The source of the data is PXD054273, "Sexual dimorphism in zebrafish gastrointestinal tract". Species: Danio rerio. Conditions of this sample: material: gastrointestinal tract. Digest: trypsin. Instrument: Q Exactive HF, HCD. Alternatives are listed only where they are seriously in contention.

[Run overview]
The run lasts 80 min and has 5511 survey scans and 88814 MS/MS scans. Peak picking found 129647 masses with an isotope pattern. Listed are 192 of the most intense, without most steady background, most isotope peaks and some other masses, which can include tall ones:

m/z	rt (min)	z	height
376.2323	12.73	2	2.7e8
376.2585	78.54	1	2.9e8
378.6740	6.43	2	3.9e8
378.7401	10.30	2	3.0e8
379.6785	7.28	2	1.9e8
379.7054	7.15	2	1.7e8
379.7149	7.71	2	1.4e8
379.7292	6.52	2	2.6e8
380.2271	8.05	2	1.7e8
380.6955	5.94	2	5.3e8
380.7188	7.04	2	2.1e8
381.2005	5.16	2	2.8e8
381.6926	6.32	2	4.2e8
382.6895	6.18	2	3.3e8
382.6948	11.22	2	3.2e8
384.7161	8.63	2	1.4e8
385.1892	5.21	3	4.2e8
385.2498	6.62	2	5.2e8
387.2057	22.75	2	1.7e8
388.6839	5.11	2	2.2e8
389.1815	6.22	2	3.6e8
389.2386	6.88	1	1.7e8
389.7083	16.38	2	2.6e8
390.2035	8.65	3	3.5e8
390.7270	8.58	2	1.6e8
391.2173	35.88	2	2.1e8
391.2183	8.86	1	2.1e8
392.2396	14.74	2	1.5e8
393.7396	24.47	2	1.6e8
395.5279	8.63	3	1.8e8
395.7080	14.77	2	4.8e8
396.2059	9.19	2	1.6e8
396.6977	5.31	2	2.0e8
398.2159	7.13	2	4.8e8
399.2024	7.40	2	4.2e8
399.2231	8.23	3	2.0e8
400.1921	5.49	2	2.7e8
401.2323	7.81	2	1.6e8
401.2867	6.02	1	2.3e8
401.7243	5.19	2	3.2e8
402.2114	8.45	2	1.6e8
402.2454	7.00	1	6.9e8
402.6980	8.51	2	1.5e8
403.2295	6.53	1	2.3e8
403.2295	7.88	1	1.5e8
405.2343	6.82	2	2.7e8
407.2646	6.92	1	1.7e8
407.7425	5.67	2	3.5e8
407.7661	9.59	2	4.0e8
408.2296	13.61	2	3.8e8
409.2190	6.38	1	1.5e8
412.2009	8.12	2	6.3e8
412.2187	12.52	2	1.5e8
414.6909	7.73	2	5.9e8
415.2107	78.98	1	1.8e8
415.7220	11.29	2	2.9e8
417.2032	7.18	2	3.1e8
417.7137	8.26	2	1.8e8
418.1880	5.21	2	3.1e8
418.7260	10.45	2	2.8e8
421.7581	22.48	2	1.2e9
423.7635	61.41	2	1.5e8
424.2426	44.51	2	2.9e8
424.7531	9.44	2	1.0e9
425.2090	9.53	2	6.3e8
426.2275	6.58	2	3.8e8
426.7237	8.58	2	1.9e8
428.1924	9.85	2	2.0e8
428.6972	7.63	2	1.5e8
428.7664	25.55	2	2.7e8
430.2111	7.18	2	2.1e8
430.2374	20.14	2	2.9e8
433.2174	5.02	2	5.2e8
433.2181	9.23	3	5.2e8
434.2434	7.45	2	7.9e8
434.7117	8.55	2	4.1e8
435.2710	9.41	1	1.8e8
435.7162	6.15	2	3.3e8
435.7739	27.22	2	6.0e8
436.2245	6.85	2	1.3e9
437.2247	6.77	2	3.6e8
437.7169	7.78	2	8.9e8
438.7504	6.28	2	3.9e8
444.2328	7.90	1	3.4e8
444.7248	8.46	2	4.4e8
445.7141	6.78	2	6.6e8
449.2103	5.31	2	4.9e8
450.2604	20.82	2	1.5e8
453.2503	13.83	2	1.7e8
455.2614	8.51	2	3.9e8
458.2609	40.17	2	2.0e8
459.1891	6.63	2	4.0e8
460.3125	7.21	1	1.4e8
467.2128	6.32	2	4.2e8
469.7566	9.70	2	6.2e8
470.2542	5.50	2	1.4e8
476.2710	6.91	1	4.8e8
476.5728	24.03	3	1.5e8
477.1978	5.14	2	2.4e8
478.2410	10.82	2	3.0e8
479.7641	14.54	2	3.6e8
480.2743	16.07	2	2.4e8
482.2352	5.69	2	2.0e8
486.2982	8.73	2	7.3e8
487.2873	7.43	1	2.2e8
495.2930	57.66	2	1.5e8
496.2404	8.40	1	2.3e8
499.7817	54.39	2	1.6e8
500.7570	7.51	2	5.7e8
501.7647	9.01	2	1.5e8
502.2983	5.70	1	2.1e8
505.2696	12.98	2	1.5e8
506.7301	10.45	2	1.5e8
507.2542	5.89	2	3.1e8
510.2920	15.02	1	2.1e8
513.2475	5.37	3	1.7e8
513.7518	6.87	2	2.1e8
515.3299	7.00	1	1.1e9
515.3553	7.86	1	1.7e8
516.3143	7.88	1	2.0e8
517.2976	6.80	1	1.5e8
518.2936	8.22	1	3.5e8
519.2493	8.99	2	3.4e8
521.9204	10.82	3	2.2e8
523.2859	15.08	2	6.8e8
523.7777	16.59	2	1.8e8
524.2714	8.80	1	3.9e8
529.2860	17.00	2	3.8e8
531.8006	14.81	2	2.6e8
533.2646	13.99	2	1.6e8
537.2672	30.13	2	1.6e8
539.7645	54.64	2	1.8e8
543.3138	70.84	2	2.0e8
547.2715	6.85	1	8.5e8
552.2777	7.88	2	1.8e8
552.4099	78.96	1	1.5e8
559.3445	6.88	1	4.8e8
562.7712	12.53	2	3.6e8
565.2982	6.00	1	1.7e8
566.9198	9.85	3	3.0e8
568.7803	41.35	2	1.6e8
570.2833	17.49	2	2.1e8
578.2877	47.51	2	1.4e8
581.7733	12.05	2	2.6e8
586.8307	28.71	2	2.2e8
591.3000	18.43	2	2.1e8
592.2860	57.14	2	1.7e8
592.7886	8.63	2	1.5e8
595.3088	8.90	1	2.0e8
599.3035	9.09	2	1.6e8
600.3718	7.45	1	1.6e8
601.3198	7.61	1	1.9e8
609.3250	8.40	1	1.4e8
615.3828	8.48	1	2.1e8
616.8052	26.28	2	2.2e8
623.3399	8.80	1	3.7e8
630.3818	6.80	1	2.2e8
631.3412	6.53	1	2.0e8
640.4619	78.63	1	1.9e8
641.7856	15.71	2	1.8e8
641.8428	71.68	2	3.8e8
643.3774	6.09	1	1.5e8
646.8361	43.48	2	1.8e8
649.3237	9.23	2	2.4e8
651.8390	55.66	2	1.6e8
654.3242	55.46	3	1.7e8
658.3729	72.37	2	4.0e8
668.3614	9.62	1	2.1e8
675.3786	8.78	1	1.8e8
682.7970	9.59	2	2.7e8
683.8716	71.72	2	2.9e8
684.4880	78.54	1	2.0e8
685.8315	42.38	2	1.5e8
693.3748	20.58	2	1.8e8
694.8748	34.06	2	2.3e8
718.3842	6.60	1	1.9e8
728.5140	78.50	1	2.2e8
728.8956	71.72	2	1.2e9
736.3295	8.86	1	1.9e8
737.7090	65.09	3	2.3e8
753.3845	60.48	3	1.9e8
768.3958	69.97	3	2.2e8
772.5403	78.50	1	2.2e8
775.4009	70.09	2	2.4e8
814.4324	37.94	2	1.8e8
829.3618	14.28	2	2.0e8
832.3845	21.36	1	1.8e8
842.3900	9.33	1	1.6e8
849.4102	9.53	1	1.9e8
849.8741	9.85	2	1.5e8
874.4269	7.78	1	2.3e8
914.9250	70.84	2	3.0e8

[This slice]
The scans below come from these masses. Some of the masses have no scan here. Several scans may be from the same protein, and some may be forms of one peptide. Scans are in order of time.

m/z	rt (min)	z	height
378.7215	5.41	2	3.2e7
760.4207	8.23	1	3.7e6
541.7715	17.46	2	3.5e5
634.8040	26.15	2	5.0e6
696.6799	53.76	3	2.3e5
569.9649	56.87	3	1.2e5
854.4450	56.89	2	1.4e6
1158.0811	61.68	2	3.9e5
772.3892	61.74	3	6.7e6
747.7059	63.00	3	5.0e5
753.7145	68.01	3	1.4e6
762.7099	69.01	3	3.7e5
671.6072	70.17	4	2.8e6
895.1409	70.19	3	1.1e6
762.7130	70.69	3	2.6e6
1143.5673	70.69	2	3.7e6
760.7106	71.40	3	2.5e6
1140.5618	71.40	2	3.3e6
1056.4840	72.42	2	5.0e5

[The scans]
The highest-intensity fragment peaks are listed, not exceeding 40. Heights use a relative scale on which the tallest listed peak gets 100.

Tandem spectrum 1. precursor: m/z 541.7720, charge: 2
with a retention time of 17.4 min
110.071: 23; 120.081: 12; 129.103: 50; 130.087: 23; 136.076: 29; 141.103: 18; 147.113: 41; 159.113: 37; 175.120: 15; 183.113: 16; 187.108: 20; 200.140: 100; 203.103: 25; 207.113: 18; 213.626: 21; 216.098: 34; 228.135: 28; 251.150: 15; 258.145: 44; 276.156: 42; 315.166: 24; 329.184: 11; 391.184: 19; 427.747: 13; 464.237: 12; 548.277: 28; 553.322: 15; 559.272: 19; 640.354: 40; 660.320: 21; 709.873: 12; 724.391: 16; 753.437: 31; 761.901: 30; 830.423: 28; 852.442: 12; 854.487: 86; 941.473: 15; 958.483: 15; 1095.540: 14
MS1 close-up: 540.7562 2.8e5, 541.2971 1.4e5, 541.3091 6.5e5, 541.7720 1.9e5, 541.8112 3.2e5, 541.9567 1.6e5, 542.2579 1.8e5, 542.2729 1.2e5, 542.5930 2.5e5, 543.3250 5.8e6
Fragment ions:
147.11 → y1
276.16 → y2
464.24 → y4
724.39 → y6
852.44 → y7
129.10 → y1-H2O
130.09 → y1-NH3
258.15 → y2-H2O
203.10 → a2
120.08 → immonium F
Possible identities: {"TEQFITSEK": "firm"}

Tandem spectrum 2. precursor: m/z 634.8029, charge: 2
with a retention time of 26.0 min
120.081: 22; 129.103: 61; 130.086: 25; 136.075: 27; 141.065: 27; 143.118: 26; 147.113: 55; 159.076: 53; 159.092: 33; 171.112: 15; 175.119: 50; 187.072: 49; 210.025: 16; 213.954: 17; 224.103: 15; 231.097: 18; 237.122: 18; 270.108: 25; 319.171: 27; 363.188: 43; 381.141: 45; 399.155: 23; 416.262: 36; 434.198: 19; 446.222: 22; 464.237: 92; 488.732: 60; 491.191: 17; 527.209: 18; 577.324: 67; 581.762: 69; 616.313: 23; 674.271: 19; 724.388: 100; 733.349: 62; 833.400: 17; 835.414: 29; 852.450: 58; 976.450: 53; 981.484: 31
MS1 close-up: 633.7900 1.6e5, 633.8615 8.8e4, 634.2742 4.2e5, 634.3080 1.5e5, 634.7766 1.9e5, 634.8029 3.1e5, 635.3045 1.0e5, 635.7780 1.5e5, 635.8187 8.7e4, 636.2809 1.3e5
Against scan 1, this peptide measures about 186.06 Da heavier. The peaks in common include scan 1's y1, y4, y6 and y7.
Fragment ions:
147.11 → y1
363.19 → y3
464.24 → y4
577.32 → y5
724.39 → y6
852.45 → y7
981.48 → y8
187.07 → b2
129.10 → y1-H2O
130.09 → y1-NH3
446.22 → y4-H2O
835.41 → y7-NH3
270.11 → b3-H2O
399.16 → b4-H2O
527.21 → b5-H2O
159.08 → a2
231.10 → internal TE
120.08 → immonium F
Possible identities: {"EGTEQFITSEK": "firm"}

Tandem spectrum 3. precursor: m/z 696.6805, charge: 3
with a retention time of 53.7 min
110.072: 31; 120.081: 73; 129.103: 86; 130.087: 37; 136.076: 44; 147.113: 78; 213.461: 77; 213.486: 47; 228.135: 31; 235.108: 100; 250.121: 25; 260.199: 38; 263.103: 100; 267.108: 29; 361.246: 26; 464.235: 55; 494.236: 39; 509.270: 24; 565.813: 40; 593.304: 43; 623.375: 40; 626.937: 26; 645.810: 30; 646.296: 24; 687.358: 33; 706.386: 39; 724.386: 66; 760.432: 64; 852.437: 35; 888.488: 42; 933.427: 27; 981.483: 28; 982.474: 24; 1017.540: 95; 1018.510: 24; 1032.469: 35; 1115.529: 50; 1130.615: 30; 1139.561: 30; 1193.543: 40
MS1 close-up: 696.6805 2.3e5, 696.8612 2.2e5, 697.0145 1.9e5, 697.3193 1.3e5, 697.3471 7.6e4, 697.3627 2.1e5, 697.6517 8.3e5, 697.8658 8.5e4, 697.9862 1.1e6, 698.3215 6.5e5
Against scan 2, this peptide measures about 819.43 Da heavier. Recurring here: scan 2's y1, y4, y6, y7 and y8.
Fragment ions:
147.11 → y1
464.24 → y4
724.39 → y6
852.44 → y7
981.48 → y8
1139.56 → y10
267.11 → b2
494.24 → b4
593.30 → b5
706.39 → b6
129.10 → y1-H2O
130.09 → y1-NH3
110.07 → immonium H
120.08 → immonium F
Possible identities: {"EHNIVINEGTEQFITSEK": "firm"}

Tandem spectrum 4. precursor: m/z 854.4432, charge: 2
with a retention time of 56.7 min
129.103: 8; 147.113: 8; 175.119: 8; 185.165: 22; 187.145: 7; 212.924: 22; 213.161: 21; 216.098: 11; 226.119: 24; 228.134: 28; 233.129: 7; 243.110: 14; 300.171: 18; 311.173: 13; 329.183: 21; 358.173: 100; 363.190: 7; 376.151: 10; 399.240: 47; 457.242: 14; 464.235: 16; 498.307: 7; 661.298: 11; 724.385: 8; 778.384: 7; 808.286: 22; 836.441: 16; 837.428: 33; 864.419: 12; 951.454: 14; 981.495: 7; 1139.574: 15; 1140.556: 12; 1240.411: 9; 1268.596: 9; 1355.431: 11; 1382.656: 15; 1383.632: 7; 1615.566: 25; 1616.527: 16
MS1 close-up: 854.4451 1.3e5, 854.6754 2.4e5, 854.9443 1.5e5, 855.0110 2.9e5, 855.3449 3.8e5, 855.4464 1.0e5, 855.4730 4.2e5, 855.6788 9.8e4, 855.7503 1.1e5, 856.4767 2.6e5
Relative to scan 3, this peptide measures about 380.15 Da lighter. Recurring here: that scan's y1, y4, y6, y8 and y10. Shifted by that mass: scan 3's b5 to 213.16 (b2 here).
Fragment ions:
147.11 → y1
363.19 → y3
464.24 → y4
724.39 → y6
981.50 → y8
1139.57 → y10
1268.60 → y11
1382.66 → y12
213.16 → b2
129.10 → y1-H2O
185.17 → a2
Possible identities: {"IVINEGTEQFITSEK": "firm"}

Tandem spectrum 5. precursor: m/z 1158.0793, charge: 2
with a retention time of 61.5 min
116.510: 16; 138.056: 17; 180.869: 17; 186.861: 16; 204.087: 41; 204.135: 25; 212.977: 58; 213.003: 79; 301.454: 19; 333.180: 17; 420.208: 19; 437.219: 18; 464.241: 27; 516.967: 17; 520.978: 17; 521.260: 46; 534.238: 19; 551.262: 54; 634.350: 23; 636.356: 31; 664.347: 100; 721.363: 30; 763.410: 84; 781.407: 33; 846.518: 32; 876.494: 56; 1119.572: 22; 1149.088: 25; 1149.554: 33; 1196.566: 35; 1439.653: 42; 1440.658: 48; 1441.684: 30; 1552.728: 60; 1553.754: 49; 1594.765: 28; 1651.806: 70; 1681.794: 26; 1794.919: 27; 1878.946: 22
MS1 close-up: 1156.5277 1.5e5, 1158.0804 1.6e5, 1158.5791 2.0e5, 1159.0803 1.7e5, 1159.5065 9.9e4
Fragment ions:
204.14 → y1
333.18 → y2
420.21 → y3
521.26 → y4
634.35 → y5
781.41 → y6
1196.57 → y10
1439.65 → y12
1552.73 → y13
1651.81 → y14
1878.95 → y16
437.22 → b4
551.26 → b5
664.35 → b6
763.41 → b7
876.49 → b8
1119.57 → b10
1681.79 → b15
1794.92 → b16
534.24 → b5-NH3
1149.09 → precursor-H2O++
1149.55 → precursor-NH3++
1440.66 → y12 M+1
Possible identities: {"LGEHNIVINEGTEQFITSEK[+57.0215]": "tentative", "LGEHNIVINEGTEQFITSE[+57.0215]K": "speculative"}
Too few site-determining ions to place the modification firmly.

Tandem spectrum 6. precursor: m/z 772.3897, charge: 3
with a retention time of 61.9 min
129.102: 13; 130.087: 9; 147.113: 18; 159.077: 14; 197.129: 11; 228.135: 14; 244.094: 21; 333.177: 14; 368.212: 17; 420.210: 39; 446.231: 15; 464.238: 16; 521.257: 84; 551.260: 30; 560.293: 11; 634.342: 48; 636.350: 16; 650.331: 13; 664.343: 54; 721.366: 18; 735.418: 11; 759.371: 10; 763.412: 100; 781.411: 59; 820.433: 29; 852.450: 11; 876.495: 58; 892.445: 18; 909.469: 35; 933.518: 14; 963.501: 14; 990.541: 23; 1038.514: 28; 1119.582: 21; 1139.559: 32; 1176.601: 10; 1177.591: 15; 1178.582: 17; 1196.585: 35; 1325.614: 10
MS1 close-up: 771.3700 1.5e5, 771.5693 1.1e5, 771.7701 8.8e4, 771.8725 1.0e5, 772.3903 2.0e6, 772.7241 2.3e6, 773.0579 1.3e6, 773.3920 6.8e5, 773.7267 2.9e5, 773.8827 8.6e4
Fragment ions:
147.11 → y1
333.18 → y2
420.21 → y3
521.26 → y4
634.34 → y5
781.41 → y6
909.47 → y7
1038.51 → y8
1139.56 → y9
1196.59 → y10
1325.61 → y11
551.26 → b5
664.34 → b6
763.41 → b7
876.50 → b8
990.54 → b9
1119.58 → b10
560.29 → b10++
1176.60 → b11
129.10 → y1-H2O
130.09 → y1-NH3
892.45 → y7-NH3
446.23 → y7-H2O++
1178.58 → y10-H2O
759.37 → b14-NH3++
636.35 → a6
735.42 → a7
159.08 → internal GT
228.14 → internal NI
244.09 → internal NE
Possible identities: {"LGEHNIVINEGTEQFITSE[+57.0215]K": "good"}

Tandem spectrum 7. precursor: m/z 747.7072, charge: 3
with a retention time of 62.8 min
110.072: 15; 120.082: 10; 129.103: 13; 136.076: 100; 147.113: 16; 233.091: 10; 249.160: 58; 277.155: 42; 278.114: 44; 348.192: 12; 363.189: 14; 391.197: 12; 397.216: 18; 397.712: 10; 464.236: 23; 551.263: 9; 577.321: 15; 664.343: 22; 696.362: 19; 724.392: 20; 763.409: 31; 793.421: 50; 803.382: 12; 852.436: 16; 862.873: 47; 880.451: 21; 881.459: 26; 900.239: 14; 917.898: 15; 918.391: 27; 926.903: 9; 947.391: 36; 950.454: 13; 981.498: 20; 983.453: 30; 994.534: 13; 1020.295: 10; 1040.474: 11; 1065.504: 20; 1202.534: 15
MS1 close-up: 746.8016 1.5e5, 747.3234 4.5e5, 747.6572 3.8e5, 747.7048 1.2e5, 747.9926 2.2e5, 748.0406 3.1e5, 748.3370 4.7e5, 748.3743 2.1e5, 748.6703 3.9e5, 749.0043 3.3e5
Against scan 6, the neutral mass is about 74.05 Da lighter. Recurring here: scan 6's b5, b6, b7 and y1.
Fragment ions:
147.11 → y1
363.19 → y3
464.24 → y4
577.32 → y5
724.39 → y6
852.44 → y7
981.50 → y8
551.26 → b5
664.34 → b6
763.41 → b7
129.10 → y1-H2O
1065.50 → y9-NH3
880.45 → b16-H2O++
110.07 → immonium H
120.08 → immonium F
Possible identities: {"LGEHNIVIN[-17.0265]EGTEQFITSEK": "fair"}

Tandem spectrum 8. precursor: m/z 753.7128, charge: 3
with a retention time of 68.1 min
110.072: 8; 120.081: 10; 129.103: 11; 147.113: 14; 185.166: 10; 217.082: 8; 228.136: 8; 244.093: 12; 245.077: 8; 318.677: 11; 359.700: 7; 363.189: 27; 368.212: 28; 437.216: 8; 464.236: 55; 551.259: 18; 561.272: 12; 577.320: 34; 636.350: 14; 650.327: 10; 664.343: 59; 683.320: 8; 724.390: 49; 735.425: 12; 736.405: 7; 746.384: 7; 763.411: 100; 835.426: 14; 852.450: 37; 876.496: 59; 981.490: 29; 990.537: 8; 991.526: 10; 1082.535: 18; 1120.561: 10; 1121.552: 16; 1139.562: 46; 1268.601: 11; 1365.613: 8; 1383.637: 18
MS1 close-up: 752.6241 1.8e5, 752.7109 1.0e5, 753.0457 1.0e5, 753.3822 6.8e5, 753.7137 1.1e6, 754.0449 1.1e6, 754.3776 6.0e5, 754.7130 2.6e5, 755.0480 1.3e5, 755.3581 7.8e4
Compared with scan 6, this peptide measures about 56.03 Da lighter. Shared peaks include scan 6's b5, b6, b7, b8 and y1. Shifted by that mass: scan 6's b11 to 1120.56 (b10 here).
Fragment ions:
147.11 → y1
363.19 → y3
464.24 → y4
577.32 → y5
724.39 → y6
852.45 → y7
981.49 → y8
1082.54 → y9
1139.56 → y10
1268.60 → y11
1383.64 → y12
437.22 → b4
551.26 → b5
664.34 → b6
763.41 → b7
876.50 → b8
991.53 → b9
1120.56 → b10
129.10 → y1-H2O
835.43 → y7-NH3
1121.55 → y10-H2O
1365.61 → y12-H2O
683.32 → y12-H2O++
746.38 → b7-NH3
636.35 → a6
217.08 → internal SE
228.14 → internal NI
245.08 → internal N[+0.9840]E
110.07 → immonium H
120.08 → immonium F
Possible identities: {"LGEHNIVIN[+0.9840]EGTEQFITSEK": "good", "LGEHNIVINEGTEQFITSEK picked at isotope +1": "speculative"}
A deamidated peptide is hard to tell from a heavier isotope of the unmodified one.

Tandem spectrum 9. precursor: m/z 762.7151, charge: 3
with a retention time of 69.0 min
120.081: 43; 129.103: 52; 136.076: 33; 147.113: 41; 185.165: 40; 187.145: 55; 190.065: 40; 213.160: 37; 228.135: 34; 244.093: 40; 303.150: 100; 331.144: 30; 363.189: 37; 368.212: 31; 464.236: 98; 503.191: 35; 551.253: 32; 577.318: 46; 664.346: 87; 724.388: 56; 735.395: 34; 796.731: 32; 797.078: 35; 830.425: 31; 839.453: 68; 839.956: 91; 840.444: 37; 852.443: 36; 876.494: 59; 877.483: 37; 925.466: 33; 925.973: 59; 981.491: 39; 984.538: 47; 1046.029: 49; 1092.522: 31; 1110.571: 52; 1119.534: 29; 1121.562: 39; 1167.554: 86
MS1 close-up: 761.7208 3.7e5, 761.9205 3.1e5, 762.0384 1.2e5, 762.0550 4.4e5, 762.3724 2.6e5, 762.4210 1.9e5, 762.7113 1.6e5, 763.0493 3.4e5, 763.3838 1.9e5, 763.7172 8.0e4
Against scan 6, this peptide measures about 29.02 Da lighter. Recurring here: that scan's b5, b6, b8 and y1. Shifted by that mass: that scan's y10 to 1167.55.
Fragment ions:
147.11 → y1
363.19 → y3
464.24 → y4
577.32 → y5
724.39 → y6
852.44 → y7
981.49 → y8
1167.55 → y10
925.47 → y16++
551.25 → b5
664.35 → b6
876.49 → b8
129.10 → y1-H2O
1092.52 → y9-H2O
120.08 → immonium F
925.97 → y16++ M+1
Possible identities: {"LGEHNIVINEGT[+27.9949]EQFITSEK": "good"}

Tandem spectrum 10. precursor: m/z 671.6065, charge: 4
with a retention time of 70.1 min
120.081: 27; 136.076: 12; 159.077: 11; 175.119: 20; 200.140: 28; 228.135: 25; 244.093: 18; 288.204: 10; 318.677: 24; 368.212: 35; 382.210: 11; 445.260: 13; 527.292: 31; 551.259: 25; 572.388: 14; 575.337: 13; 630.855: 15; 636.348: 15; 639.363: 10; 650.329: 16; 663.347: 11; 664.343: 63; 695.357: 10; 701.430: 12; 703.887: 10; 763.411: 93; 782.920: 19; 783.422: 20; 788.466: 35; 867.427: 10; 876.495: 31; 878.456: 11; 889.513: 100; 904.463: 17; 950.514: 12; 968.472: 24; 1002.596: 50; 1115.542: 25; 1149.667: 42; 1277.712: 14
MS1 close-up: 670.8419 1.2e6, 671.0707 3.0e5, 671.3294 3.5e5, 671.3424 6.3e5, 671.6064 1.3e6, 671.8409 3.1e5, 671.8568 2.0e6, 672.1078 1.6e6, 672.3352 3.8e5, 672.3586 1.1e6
Compared with scan 6, the neutral mass is about 368.25 Da heavier. Shared peaks include that scan's b5, b6, b7 and b8. Shifted by that mass: that scan's y2 to 701.43 (y5 here), y3 to 788.47 (y6 here), y4 to 889.51 (y7 here), y5 to 1002.60 (y8 here), y6 to 1149.67 (y9 here).
Fragment ions:
175.12 → y1
288.20 → y2
572.39 → y4
701.43 → y5
788.47 → y6
889.51 → y7
445.26 → y7++
1002.60 → y8
1149.67 → y9
575.34 → y9++
1277.71 → y10
639.36 → y10++
703.89 → y11++
782.92 → y13++
904.46 → y15++
551.26 → b5
664.34 → b6
763.41 → b7
382.21 → b7++
876.50 → b8
630.86 → y10-NH3++
636.35 → a6
159.08 → internal GT
200.14 → internal NI-CO
228.14 → internal NI
244.09 → internal NE
120.08 → immonium F
783.42 → y13++ M+1
Possible identities: {"LGEHNIVINEGTEQFITSEK[+57.0215]VIR": "fair"}

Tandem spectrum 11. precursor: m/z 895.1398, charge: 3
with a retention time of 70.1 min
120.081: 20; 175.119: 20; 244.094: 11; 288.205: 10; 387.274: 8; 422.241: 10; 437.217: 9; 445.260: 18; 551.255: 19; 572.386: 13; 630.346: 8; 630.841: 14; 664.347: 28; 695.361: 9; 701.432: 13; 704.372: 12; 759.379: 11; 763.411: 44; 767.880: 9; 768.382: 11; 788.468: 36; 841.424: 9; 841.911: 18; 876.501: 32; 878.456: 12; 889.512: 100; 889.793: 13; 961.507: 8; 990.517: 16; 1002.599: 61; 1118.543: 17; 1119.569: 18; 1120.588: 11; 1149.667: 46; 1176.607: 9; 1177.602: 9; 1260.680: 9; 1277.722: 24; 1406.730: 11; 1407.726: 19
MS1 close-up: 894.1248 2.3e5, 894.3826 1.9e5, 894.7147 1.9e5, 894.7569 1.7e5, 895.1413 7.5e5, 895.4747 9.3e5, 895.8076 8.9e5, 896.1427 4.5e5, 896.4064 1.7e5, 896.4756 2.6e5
Against scan 6, this peptide measures about 368.25 Da heavier. Recurring here: scan 6's b5, b6, b7, b8, b10 and b11. Shifted by that mass: that scan's y2 to 701.43 (y5 here), y3 to 788.47 (y6 here), y4 to 889.51 (y7 here), y5 to 1002.60 (y8 here), y6 to 1149.67 (y9 here).
Fragment ions:
175.12 → y1
288.21 → y2
387.27 → y3
572.39 → y4
701.43 → y5
788.47 → y6
889.51 → y7
445.26 → y7++
1002.60 → y8
1149.67 → y9
1277.72 → y10
437.22 → b4
551.26 → b5
664.35 → b6
763.41 → b7
876.50 → b8
1119.57 → b10
1176.61 → b11
767.88 → b14++
841.42 → b15++
1260.68 → y10-NH3
630.84 → y10-NH3++
695.36 → y11-NH3++
759.38 → b14-NH3++
244.09 → internal NE
120.08 → immonium F
768.38 → b14++ M+1
1177.60 → b11 M+1
Possible identities: {"LGEHNIVINEGTEQFITSEK[+57.0215]VIR": "good", "LGEHNIVINEGTEQFITSE[+57.0215]KVIR": "speculative"}
Too few site-determining ions to place the modification firmly.

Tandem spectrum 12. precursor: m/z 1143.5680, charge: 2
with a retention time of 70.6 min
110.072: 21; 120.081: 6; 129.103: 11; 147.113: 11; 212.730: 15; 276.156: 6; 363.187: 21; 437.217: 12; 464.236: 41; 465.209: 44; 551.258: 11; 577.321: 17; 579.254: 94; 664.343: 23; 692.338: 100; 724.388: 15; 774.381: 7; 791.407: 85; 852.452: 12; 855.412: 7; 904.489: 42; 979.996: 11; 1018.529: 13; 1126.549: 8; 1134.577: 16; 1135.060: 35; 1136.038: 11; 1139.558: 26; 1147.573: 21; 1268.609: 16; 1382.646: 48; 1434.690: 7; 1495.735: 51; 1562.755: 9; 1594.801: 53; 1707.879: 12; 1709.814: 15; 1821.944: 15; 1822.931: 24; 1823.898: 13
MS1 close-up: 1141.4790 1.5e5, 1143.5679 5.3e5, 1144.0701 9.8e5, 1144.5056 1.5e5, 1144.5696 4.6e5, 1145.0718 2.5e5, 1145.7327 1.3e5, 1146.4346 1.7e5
The same neutral mass as scan 9, in a different charge state, but 2 min later. A modification may sit on another residue here, which would move the fragments between the two sites. The peaks in common include that scan's y1, y3, y4, y5, y6 and y7.
Fragment ions:
147.11 → y1
276.16 → y2
363.19 → y3
464.24 → y4
577.32 → y5
724.39 → y6
852.45 → y7
1139.56 → y10
1268.61 → y11
1382.65 → y12
1495.74 → y13
1594.80 → y14
1707.88 → y15
1821.94 → y16
980.00 → y17++
465.21 → b4
579.25 → b5
692.34 → b6
791.41 → b7
904.49 → b8
1018.53 → b9
1147.57 → b10
1434.69 → b13
1562.76 → b14
1709.81 → b15
855.41 → b15++
129.10 → y1-H2O
774.38 → b7-NH3
437.22 → a4
551.26 → a5
664.34 → a6
1135.06 → precursor-NH3++
110.07 → immonium H
120.08 → immonium F
Possible identities: {"[+27.9949]-LGEHNIVINEGTEQFITSEK": "fair"}

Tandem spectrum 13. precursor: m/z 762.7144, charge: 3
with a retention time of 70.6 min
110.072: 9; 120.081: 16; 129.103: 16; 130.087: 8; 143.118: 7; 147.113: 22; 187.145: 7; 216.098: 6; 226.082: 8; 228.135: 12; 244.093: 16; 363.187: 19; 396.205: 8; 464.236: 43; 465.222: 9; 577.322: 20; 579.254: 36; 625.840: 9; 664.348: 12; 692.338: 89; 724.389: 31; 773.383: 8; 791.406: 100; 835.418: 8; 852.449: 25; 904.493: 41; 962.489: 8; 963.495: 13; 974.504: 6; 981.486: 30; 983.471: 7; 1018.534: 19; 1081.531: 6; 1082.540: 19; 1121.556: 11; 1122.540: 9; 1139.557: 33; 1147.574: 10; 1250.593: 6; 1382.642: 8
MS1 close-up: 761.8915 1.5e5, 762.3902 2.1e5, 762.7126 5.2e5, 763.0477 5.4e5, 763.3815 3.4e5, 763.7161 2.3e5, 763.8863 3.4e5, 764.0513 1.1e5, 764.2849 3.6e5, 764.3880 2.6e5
The same precursor as scan 9, but 2 min later. A modification may sit on another residue here, which would move the fragments between the two sites. Shared peaks include scan 9's y1, y3, y4, y5, y6, y7 and y8.
Fragment ions:
147.11 → y1
363.19 → y3
464.24 → y4
577.32 → y5
724.39 → y6
852.45 → y7
981.49 → y8
1082.54 → y9
1139.56 → y10
1382.64 → y12
579.25 → b5
692.34 → b6
791.41 → b7
396.21 → b7++
904.49 → b8
1018.53 → b9
1147.57 → b10
962.49 → b17++
129.10 → y1-H2O
130.09 → y1-NH3
835.42 → y7-NH3
1121.56 → y10-H2O
1122.54 → y10-NH3
1250.59 → y11-H2O
664.35 → a6
216.10 → internal NE-CO
226.08 → internal NE-H2O
228.14 → internal NI
244.09 → internal NE
110.07 → immonium H
120.08 → immonium F
Possible identities: {"[+27.9949]-LGEHNIVINEGTEQFITSEK": "good"}

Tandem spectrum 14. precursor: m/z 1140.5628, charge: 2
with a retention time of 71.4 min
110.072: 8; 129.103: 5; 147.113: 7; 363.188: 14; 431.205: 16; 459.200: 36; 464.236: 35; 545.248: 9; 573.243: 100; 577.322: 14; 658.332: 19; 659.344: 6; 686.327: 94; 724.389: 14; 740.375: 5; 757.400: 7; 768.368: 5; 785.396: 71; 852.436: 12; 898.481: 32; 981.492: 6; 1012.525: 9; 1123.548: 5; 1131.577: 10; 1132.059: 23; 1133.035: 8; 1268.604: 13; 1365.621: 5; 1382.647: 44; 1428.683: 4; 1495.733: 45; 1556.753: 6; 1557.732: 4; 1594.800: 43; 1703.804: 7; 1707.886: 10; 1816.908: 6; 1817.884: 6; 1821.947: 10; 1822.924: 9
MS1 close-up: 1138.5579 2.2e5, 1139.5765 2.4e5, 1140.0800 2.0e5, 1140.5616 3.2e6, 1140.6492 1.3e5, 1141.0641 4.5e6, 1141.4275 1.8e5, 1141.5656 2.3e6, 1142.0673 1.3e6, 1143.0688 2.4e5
Compared with scan 13, this peptide measures about 6.01 Da lighter. Recurring here: that scan's y1, y3, y4, y5, y6, y8 and y12. Shifted by that mass: scan 13's b5 to 573.24, b6 to 686.33, b7 to 785.40, b8 to 898.48, b9 to 1012.53.
Fragment ions:
147.11 → y1
363.19 → y3
464.24 → y4
577.32 → y5
724.39 → y6
981.49 → y8
1268.60 → y11
1382.65 → y12
1495.73 → y13
1594.80 → y14
1707.89 → y15
1821.95 → y16
459.20 → b4
573.24 → b5
686.33 → b6
785.40 → b7
898.48 → b8
1012.53 → b9
1428.68 → b13
1556.75 → b14
1703.80 → b15
1816.91 → b16
129.10 → y1-H2O
1365.62 → y12-NH3
768.37 → b7-NH3
1123.55 → b10-H2O
431.21 → a4
545.25 → a5
658.33 → a6
757.40 → a7
1132.06 → precursor-NH3++
110.07 → immonium H
Possible identities: {"LGEHNIVINEGTEQFITSEK plus a sodium ion in place of a proton (+21.982 Da), site not determined": "good"}

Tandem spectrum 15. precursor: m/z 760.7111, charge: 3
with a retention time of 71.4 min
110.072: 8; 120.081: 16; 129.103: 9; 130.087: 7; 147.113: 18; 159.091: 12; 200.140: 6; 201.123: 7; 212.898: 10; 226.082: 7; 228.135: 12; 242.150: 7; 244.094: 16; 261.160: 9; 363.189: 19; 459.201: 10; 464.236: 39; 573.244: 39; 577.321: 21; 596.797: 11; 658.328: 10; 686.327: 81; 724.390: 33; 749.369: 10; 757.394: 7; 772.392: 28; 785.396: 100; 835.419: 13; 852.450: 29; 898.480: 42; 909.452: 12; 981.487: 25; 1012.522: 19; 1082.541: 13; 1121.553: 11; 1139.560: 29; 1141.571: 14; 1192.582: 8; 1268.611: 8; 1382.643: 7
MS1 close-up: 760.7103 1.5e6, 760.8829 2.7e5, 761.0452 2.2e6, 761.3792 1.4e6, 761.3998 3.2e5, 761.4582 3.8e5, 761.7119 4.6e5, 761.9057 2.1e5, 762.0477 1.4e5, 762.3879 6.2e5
The same neutral mass as scan 14, in a different charge state and at about the same time. Shared peaks include that scan's y1, y3, y4, y5, y6, y8, y11 and y12.
Fragment ions:
147.11 → y1
363.19 → y3
464.24 → y4
577.32 → y5
724.39 → y6
852.45 → y7
981.49 → y8
1082.54 → y9
1139.56 → y10
1268.61 → y11
1382.64 → y12
459.20 → b4
573.24 → b5
686.33 → b6
785.40 → b7
898.48 → b8
1012.52 → b9
1141.57 → b10
129.10 → y1-H2O
130.09 → y1-NH3
835.42 → y7-NH3
1121.55 → y10-H2O
658.33 → a6
757.39 → a7
200.14 → internal NI-CO
226.08 → internal NE-H2O
228.14 → internal NI
244.09 → internal NE
261.16 → internal FI
110.07 → immonium H
120.08 → immonium F
Possible identities: {"LGEHNIVINEGTEQFITSEK plus a sodium ion in place of a proton (+21.982 Da), site not determined": "good"}

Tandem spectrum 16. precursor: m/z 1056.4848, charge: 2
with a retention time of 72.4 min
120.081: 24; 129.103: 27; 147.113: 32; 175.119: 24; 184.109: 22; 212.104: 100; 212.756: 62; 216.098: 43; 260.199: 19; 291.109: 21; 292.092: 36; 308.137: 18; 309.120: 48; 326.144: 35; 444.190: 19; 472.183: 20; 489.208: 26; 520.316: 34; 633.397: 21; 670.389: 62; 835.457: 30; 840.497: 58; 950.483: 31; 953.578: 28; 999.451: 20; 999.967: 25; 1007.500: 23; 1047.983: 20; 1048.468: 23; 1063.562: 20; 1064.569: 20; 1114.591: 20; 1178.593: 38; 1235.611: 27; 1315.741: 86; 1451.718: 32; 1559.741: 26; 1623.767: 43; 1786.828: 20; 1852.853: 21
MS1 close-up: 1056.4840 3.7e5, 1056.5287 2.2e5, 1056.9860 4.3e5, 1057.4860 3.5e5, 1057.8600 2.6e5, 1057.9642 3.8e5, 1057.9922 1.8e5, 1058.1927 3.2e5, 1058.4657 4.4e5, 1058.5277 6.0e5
Fragment ions:
147.11 → y1
260.20 → y2
520.32 → y4
633.40 → y5
835.46 → y7
950.48 → y8
1063.56 → y9
1178.59 → y10
1451.72 → y12
1623.77 → y13
1786.83 → y14
999.45 → y16++
212.10 → b2
326.14 → b3
489.21 → b4
129.10 → y1-H2O
1114.59 → y10-CH4SO
308.14 → b3-H2O
309.12 → b3-NH3
472.18 → b4-NH3
184.11 → a2
1047.98 → precursor-NH3++
1064.57 → y9 M+1
Possible identities: {"NPNYD[+57.0215]SWDLDSDIM[+15.9949]LIK": "fair"}

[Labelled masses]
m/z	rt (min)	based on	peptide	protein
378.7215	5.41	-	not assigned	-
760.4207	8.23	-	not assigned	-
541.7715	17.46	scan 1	TEQFITSEK	prss59.1
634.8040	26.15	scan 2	EGTEQFITSEK	prss59.1
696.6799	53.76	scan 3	EHNIVINEGTEQFITSEK	prss59.1
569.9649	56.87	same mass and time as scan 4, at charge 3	IVINEGTEQFITSEK	prss59.1
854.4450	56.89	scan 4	IVINEGTEQFITSEK	prss59.1
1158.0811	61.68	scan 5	LGEHNIVINEGTEQFITSEK[+57.0215] (only a guess)	prss59.1, if the peptide is right
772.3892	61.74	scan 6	LGEHNIVINEGTEQFITSE[+57.0215]K	prss59.1
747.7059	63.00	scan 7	LGEHNIVIN[-17.0265]EGTEQFITSEK (uncertain)	prss59.1, if the peptide is right
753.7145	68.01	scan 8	LGEHNIVIN[+0.9840]EGTEQFITSEK	prss59.1
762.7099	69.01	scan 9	LGEHNIVINEGT[+27.9949]EQFITSEK	prss59.1
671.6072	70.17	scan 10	LGEHNIVINEGTEQFITSEK[+57.0215]VIR (uncertain)	prss59.1, if the peptide is right
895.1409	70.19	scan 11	LGEHNIVINEGTEQFITSEK[+57.0215]VIR (site uncertain)	prss59.1
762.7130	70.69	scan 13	[+27.9949]-LGEHNIVINEGTEQFITSEK	prss59.1
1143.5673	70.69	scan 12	[+27.9949]-LGEHNIVINEGTEQFITSEK (uncertain)	prss59.1, if the peptide is right
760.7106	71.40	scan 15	LGEHNIVINEGTEQFITSEK plus a sodium ion in place of a proton (+21.982 Da), site not determined	prss59.1
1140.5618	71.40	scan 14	LGEHNIVINEGTEQFITSEK plus a sodium ion in place of a proton (+21.982 Da), site not determined	prss59.1
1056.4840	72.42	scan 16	NPNYD[+57.0215]SWDLDSDIM[+15.9949]LIK (uncertain)	prss59.1, if the peptide is right

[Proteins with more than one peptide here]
- Scans 1, 2, 3, 4, 6, 8, 9, 11, 13, 14 and 15: 6 peptides of trypsin (prss59.1, F1R894). These scans cover residues 70-92 of its 242 residues. Scans 5, 7, 10, 12 and 16 may belong here too.